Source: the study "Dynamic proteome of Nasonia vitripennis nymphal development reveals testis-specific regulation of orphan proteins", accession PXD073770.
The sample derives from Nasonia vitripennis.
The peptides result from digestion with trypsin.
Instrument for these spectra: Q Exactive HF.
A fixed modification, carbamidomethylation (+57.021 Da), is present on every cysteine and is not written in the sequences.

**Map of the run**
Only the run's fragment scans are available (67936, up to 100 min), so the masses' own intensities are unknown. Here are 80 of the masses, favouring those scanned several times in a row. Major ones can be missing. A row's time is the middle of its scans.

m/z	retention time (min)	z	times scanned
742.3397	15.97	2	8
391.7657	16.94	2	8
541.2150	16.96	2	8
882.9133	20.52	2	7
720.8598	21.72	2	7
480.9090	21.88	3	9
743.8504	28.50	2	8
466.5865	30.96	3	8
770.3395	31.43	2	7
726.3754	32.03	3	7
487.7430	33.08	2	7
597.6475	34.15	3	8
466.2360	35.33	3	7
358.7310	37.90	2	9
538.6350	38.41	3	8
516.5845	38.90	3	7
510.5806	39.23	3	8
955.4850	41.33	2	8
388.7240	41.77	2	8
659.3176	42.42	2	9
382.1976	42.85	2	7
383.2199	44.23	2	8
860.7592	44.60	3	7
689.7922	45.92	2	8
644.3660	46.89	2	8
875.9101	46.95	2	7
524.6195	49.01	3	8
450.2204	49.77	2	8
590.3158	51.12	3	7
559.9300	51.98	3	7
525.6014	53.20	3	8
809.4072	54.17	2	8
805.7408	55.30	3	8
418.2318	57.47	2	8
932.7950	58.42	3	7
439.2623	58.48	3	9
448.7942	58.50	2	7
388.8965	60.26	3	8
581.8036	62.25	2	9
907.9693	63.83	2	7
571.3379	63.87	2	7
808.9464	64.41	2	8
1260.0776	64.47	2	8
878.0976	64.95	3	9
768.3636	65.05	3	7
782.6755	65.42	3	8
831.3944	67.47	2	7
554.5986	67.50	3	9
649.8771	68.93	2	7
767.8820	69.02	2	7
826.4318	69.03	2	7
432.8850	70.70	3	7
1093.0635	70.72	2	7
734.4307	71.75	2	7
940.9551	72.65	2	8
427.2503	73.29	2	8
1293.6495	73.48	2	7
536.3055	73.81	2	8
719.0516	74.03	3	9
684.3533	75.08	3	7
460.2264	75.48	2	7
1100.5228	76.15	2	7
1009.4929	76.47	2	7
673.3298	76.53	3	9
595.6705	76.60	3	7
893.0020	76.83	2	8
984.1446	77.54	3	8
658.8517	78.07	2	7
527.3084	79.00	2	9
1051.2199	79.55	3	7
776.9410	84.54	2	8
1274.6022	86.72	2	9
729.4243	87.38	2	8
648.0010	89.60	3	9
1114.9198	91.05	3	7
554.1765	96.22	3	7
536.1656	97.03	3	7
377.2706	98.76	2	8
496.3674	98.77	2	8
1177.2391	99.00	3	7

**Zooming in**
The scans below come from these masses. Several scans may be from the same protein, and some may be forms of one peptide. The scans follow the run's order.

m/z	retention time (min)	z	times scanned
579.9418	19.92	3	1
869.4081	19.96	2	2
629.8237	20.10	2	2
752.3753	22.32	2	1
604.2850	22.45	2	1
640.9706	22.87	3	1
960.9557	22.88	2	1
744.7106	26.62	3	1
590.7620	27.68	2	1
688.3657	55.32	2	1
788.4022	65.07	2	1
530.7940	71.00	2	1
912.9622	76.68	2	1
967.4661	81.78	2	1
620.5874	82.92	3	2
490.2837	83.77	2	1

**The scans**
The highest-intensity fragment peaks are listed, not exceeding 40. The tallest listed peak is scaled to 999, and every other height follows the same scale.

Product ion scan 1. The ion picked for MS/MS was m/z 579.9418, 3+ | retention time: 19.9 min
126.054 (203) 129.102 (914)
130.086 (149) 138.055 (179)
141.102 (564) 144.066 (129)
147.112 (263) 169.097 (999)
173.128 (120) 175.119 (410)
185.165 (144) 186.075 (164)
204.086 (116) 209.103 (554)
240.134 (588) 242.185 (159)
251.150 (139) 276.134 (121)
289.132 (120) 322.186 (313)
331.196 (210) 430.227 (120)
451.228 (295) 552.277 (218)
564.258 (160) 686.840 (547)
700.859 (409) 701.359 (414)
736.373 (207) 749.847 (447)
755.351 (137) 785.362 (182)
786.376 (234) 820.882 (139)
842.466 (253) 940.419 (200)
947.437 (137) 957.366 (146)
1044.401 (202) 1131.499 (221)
Fragment assignments:
mz,ion
129.102,y1-18
130.086,y1-17
141.102,a2
147.112,y1
169.097,b2
240.134,b3
331.196,y3
700.859,y15-98(2+)
701.359,y15-98(2+) M+1
736.373,y16-98(2+)
749.847,y15(2+)
785.362,y16(2+)
820.882,y17(2+)
940.419,y9
Match: PAAPSSTSVGAASRS(+79.97)PSK 0.70; alternatively PAAPSSTSVGAAS(+79.97)RSPSK 0.15
From: Protein transport protein Sec61 subunit beta (100113628, A0A7M7G1Q7)

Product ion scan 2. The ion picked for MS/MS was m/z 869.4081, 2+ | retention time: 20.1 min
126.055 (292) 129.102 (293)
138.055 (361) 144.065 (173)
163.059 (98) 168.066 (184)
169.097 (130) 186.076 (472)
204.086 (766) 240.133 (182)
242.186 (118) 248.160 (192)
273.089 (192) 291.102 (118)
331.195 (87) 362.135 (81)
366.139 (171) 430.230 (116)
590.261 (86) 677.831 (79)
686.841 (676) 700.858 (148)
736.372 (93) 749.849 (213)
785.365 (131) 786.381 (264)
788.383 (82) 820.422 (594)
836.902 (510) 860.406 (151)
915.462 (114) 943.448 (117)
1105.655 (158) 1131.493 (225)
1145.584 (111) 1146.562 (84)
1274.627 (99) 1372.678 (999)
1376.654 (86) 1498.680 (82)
Fragment assignments:
mz,ion
129.102,y1-18
169.097,b2
240.133,b3
331.195,y3
700.858,y15-98(2+)
736.372,y16-98(2+)
749.849,y15(2+)
785.365,y16(2+)
820.422,precursor-98(2+)
860.406,precursor-18(2+)
1498.680,y15
Match: PAAPSSTSVGAASRS(+79.97)PSK 0.35; alternatively PAAPSSTSVGAAS(+79.97)RSPSK 0.10; alternatively PAAPSSTS(+79.97)VGAASRSPSK 0.05
From: Protein transport protein Sec61 subunit beta (100113628, A0A7M7G1Q7), if the peptide is right

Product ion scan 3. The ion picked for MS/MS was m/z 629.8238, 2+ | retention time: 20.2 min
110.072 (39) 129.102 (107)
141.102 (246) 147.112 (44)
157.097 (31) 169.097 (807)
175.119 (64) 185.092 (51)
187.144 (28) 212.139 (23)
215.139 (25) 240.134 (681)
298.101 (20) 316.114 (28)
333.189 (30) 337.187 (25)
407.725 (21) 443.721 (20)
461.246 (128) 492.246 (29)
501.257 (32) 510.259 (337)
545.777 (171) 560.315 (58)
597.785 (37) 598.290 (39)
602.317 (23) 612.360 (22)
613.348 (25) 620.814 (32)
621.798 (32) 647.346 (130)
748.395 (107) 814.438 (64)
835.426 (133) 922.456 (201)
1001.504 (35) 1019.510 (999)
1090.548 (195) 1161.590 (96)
Fragment assignments:
mz,ion
129.102,internal VG-28
141.102,a2
157.097,internal VG
169.097,b2
175.119,y1
185.092,internal PS
212.139,a3
240.134,b3
333.189,y3
337.187,b4
461.246,y5
501.257,y11-18(2+)
510.259,y11(2+)
545.777,y12(2+)
560.315,y6
620.814,precursor-18(2+)
647.346,y7
748.395,y8
835.426,y9
922.456,y10
1001.504,y11-18
1019.510,y11
1090.548,y12
1161.590,y13
Match: PAAPSSTSVGAASR 0.99
From: Protein transport protein Sec61 subunit beta (100113628, A0A7M7G1Q7)

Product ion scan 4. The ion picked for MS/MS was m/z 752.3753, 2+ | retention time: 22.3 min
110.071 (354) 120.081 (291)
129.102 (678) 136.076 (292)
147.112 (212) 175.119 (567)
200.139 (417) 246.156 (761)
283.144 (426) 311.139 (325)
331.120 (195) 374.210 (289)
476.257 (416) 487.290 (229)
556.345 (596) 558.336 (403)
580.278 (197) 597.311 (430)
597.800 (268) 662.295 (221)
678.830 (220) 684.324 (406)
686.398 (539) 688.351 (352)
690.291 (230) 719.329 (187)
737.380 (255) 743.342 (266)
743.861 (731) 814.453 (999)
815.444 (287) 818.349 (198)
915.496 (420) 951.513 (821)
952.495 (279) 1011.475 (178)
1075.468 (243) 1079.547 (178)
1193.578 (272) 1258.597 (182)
Fragment assignments:
mz,ion
110.071,immonium H
120.081,immonium F
136.076,immonium Y
175.119,y1
246.156,y2
283.144,a2
311.139,b2
374.210,y3
476.257,y8(2+)
487.290,y4
558.336,y5
597.311,y10(2+)
678.830,y11(2+)
686.398,y6
690.291,b5
743.861,precursor-17(2+)
814.453,y7
818.349,b6
951.513,y8
1258.597,b10
Match: FYNQHQQALQAR 0.99
From: DNA helicase (A0A7M7GE33)

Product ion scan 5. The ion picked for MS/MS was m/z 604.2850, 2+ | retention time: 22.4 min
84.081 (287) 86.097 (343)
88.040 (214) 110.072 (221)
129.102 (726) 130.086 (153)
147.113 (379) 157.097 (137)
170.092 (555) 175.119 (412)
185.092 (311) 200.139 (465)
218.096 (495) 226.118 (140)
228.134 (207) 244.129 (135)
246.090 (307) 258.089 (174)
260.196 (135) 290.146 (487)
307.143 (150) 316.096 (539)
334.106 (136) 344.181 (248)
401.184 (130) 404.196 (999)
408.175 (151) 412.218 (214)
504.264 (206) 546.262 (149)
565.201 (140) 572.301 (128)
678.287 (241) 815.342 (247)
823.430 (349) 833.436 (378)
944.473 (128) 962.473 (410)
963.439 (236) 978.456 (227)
Fragment assignments:
mz,ion
84.081,immonium K-17
86.097,immonium L/I
129.102,y1-18
130.086,y1-17
147.113,y1
218.096,a2
246.090,b2
344.181,internal TEL
833.436,y7
944.473,y8-18
962.473,y8
Match: NMETNTELQK 0.90
From: DNA helicase (A0A7M7GE33)

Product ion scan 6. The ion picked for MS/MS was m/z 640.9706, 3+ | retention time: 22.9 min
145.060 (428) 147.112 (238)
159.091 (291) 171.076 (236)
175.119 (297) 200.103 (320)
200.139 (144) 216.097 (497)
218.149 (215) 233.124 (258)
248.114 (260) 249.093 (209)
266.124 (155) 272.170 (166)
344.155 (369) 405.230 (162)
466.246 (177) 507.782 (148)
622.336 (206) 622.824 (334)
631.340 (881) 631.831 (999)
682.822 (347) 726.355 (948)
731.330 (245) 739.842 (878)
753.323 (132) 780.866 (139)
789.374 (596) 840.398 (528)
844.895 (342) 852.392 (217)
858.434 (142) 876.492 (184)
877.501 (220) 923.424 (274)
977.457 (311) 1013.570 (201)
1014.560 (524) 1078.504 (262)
Fragment assignments:
mz,ion
145.060,b2
175.119,y1
200.103,internal AQ
216.097,b3
344.155,b4
682.822,y11(2+)
726.355,y5
731.330,y12-17(2+)
739.842,y12(2+)
780.866,y13-17(2+)
789.374,y13(2+)
840.398,y6
844.895,y14-17(2+)
977.457,y7
1078.504,y8
Match: SGAQVNGTQTHNPYYQR 0.99
From: DNA helicase (A0A7M7GE33)

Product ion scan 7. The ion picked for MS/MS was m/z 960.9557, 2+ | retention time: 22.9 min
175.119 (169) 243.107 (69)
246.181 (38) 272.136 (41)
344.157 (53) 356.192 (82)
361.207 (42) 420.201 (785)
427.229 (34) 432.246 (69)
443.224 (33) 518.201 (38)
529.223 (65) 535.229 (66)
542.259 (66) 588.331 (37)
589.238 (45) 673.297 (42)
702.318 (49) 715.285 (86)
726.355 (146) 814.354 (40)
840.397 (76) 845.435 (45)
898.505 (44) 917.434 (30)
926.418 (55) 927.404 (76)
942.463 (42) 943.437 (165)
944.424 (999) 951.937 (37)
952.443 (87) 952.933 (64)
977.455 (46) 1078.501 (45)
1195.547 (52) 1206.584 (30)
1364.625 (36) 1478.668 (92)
Same neutral mass as scan 6, in a different charge state and at about the same time. The peaks in common include scan 6's b4, y1, y5, y6, y7 and y8.
Fragment assignments:
mz,ion
175.119,y1
344.157,b4
356.192,internal GAQV
443.224,b5
726.355,y5
840.397,y6
917.434,y16(2+)
926.418,b10-18
927.404,b10-17
951.937,precursor-18(2+)
952.443,precursor-17(2+)
977.455,y7
1078.501,y8
1195.547,b12
1364.625,y11
1478.668,y12
Match: SGAQVNGTQTHNPYYQR 0.99
From: DNA helicase (A0A7M7GE33)

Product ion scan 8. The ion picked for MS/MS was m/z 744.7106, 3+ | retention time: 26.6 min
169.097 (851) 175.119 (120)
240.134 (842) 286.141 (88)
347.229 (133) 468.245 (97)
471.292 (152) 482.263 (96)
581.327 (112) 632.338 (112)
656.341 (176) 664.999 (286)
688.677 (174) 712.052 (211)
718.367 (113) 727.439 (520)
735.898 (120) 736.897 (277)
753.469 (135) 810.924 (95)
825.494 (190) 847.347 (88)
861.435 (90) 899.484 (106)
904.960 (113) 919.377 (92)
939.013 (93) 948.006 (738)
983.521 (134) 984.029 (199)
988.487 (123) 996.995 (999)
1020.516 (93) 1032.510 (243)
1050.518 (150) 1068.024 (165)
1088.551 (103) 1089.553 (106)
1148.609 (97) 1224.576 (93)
Compared with scan 3, this peptide measures about 973.48 Da heavier. Shared peaks include that scan's b2, b3 and y1. Shifted by that mass, divided by the ion's charge: scan 3's y11(2+) to 996.995 (y20(2+) here), y12(2+) to 1032.510 (y21(2+) here).
Fragment assignments:
mz,ion
169.097,b2
175.119,y1
240.134,b3
664.999,y20(3+)
688.677,y21(3+)
712.052,precursor-98(3+)
810.924,y16(2+)
825.494,y8
861.435,y17(2+)
899.484,y19-98(2+)
904.960,y18(2+)
948.006,y20-98(2+)
983.521,y21-98(2+)
984.029,y21-98(2+) M+1
988.487,y20-17(2+)
996.995,y20(2+)
1020.516,b22-18(2+)
1032.510,y21(2+)
1068.024,y22(2+)
1148.609,y10
Match: PAAPSSTSVGAASRS(+79.97)PSKAVAPR 0.55; alternatively PAAPSSTS(+79.97)VGAASRSPSKAVAPR 0.15; alternatively PAAPSSTSVGAAS(+79.97)RSPSKAVAPR 0.10
From: Protein transport protein Sec61 subunit beta (100113628, A0A7M7G1Q7), if the peptide is right

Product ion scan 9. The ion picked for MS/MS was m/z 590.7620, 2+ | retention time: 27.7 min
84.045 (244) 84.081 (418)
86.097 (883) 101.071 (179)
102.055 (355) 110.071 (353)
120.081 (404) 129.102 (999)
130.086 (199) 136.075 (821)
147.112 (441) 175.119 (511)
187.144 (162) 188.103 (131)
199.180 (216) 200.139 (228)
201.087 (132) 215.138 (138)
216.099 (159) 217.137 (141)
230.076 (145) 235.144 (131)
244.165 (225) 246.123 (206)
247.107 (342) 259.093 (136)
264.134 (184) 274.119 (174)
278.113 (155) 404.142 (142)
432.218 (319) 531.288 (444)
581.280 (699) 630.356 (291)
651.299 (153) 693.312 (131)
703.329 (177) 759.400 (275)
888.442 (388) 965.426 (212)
Fragment assignments:
mz,ion
175.119,y1
188.103,a2
216.099,b2
693.312,y6
965.426,y9
Match: NTGTNSGGMWR 0.50
From: Protein transport protein Sec61 subunit beta (100113628, A0A7M7G1Q7), if the peptide is right

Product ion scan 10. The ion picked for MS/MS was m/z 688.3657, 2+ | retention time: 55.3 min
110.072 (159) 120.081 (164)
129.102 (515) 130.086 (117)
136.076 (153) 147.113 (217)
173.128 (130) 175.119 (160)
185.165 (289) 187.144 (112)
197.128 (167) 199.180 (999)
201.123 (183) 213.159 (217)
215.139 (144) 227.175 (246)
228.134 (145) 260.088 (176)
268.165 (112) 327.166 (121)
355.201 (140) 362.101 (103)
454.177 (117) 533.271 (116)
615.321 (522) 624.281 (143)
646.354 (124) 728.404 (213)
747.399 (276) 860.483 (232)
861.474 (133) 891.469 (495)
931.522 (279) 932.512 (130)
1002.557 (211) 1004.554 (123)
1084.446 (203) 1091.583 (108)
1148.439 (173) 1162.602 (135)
Fragment assignments:
mz,ion
129.102,y1-18
130.086,y1-17
147.113,y1
201.123,y2-17
260.088,b3
533.271,y5
646.354,y6
747.399,y7
860.483,y8
931.522,y9
1002.557,y10
Match: GDSLAALTLNNSAK selected as M+1 0.90

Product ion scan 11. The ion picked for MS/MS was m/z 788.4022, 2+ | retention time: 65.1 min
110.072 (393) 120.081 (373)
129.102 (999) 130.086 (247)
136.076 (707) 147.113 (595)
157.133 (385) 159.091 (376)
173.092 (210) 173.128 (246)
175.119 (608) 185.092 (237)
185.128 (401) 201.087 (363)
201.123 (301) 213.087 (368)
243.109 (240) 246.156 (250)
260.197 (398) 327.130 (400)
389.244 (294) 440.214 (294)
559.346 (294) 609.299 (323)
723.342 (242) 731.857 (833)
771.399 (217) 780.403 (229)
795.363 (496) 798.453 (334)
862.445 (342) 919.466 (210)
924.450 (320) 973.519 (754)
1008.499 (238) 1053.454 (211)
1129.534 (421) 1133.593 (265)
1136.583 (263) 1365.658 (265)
Fragment assignments:
mz,ion
129.102,y1-18
130.086,y1-17
136.076,immonium Y
147.113,y1
260.197,y2
327.130,internal PDN
389.244,y3
440.214,b4
559.346,y5
723.342,y13-17(2+)
731.857,y13(2+)
973.519,y9
1136.583,y10
1365.658,y12
Match: IPDNYGEEVGIELK 0.99
From: DNA helicase (A0A7M7GE33)

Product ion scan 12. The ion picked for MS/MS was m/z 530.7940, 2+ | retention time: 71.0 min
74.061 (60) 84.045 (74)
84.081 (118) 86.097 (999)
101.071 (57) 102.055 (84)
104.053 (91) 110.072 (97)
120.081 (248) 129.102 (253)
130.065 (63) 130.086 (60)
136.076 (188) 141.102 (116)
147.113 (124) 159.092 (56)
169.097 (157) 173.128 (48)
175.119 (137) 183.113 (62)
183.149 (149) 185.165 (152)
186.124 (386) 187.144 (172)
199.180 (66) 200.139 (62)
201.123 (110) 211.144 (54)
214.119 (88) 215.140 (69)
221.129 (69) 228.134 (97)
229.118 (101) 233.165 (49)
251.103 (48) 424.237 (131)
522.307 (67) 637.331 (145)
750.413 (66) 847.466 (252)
Fragment assignments:
mz,ion
86.097,immonium L/I
120.081,immonium F
175.119,y1
183.149,internal PI-28
186.124,a2
201.123,internal ID-28
211.144,internal PI
214.119,b2
229.118,internal ID
424.237,y7(2+)
522.307,y4
637.331,y5
750.413,y6
847.466,y7
Match: NVPIDIFSR 0.99
From: DNA helicase (A0A7M7GE33)

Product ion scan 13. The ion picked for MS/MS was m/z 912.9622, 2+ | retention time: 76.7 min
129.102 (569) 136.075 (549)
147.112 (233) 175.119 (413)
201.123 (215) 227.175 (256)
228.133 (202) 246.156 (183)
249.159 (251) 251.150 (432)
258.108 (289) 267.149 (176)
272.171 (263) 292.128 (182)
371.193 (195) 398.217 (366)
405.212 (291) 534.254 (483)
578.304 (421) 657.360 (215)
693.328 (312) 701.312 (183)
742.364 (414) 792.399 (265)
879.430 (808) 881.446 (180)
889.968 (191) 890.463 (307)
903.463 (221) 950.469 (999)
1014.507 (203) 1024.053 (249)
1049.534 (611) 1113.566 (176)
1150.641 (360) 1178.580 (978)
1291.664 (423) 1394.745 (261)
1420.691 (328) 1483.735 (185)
Fragment assignments:
mz,ion
136.075,immonium Y
175.119,y1
249.159,a2
258.108,internal QE
292.128,internal YQ
371.193,internal QEI
405.212,b3
534.254,b4
578.304,y5
693.328,y6
792.399,y7
879.430,y8
950.469,y9
1049.534,y10
1178.580,y11
1291.664,y12
Match: LYQEIEVASVDAFQGR 0.99
From: DNA helicase (A0A7M7GE33)

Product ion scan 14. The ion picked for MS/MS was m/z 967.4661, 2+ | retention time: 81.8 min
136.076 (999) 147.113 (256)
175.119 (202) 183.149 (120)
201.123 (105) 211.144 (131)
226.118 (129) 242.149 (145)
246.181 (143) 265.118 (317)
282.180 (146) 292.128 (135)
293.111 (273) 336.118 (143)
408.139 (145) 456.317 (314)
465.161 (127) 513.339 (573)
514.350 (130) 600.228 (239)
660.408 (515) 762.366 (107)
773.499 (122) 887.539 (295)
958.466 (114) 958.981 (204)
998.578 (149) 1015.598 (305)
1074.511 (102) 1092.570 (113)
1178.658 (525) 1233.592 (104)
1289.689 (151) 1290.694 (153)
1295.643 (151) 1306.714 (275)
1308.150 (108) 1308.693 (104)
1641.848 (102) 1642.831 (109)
Fragment assignments:
mz,ion
136.076,immonium Y
147.113,y1
183.149,internal PL-28
211.144,internal PL
246.181,y2
265.118,a2
292.128,internal YQ
293.111,b2
336.118,internal DGY
408.139,b3
456.317,y4
465.161,b4
513.339,y5
660.408,y6
887.539,y8
958.466,precursor-18(2+)
1015.598,y9
1178.658,y10
1289.689,y11-17
1290.694,y11-17 M+1
1306.714,y11
Match: YEDGYQYQNIFGPLVK 0.99
From: DNA helicase (A0A7M7GE33)

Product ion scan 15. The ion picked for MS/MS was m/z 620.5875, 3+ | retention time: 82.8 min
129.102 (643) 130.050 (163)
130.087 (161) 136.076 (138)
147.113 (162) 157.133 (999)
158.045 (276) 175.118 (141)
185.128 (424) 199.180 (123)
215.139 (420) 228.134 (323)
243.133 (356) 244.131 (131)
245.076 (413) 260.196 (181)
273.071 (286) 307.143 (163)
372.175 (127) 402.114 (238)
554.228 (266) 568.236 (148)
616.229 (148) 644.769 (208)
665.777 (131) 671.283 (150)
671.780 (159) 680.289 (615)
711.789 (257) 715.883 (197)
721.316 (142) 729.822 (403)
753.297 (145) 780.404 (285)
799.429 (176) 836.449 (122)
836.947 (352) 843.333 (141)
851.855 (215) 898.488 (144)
Fragment assignments: -
Match: unknown

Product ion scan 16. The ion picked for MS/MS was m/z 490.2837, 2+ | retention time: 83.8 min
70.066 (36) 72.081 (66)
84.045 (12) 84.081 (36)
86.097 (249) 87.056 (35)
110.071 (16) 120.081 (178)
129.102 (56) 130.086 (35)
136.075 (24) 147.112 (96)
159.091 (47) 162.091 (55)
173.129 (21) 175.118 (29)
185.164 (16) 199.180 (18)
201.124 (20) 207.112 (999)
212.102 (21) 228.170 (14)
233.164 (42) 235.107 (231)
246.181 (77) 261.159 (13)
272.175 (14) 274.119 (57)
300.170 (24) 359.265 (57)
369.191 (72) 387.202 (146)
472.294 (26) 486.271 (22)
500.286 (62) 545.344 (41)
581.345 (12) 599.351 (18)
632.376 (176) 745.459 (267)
Fragment assignments:
mz,ion
72.081,immonium V
84.081,immonium K-17
86.097,immonium L/I
120.081,immonium F
129.102,y1-18
130.086,y1-17
147.112,y1
159.091,immonium W
173.129,internal LS-28
201.124,internal LS
207.112,a2
228.170,y2-18
233.164,internal FL-28
235.107,b2
246.181,y2
261.159,internal FL
272.175,internal WL-28
274.119,internal SW
300.170,internal WL
359.265,y3
369.191,internal LSW-18
387.202,internal LSW
486.271,internal SWLV
500.286,internal LSWL
545.344,y4
632.376,y5
745.459,y6
Match: SFLSWLVK 0.99
From: DNA helicase (A0A7M7GE33)

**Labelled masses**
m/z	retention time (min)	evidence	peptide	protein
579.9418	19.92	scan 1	PAAPSSTSVGAASRS(+79.97)PSK (site uncertain)	Protein transport protein Sec61 subunit beta (A0A7M7G1Q7)
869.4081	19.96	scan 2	PAAPSSTSVGAASRS(+79.97)PSK (only a guess)	Protein transport protein Sec61 subunit beta (A0A7M7G1Q7), if the peptide is right
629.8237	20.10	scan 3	PAAPSSTSVGAASR	Protein transport protein Sec61 subunit beta (A0A7M7G1Q7)
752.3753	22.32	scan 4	FYNQHQQALQAR	DNA helicase (A0A7M7GE33)
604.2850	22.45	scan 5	NMETNTELQK	DNA helicase (A0A7M7GE33)
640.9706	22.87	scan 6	SGAQVNGTQTHNPYYQR	DNA helicase (A0A7M7GE33)
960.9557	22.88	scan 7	SGAQVNGTQTHNPYYQR	DNA helicase (A0A7M7GE33)
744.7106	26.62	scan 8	PAAPSSTSVGAASRS(+79.97)PSKAVAPR (uncertain)	Protein transport protein Sec61 subunit beta (A0A7M7G1Q7), if the peptide is right
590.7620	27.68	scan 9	NTGTNSGGMWR (uncertain)	Protein transport protein Sec61 subunit beta (A0A7M7G1Q7), if the peptide is right
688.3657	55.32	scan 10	GDSLAALTLNNSAK selected as M+1	-
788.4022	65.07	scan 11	IPDNYGEEVGIELK	DNA helicase (A0A7M7GE33)
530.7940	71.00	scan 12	NVPIDIFSR	DNA helicase (A0A7M7GE33)
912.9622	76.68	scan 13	LYQEIEVASVDAFQGR	DNA helicase (A0A7M7GE33)
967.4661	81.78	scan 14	YEDGYQYQNIFGPLVK	DNA helicase (A0A7M7GE33)
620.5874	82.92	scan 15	unknown	-
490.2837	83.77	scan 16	SFLSWLVK	DNA helicase (A0A7M7GE33)

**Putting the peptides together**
- Scans 1 and 3: 2 peptides of Protein transport protein Sec61 subunit beta (100113628, A0A7M7G1Q7). These scans cover residues 2-19 of its 95 residues. Scans 2, 8 and 9 may belong here too.
- Scans 4, 5, 6, 7, 11, 12, 13, 14 and 16: 8 peptides of DNA helicase (A0A7M7GE33). These scans cover residues 222-229, 281-296, 368-381, 552-561, 802-817, 935-960 and 997-1008 of its 1127 residues.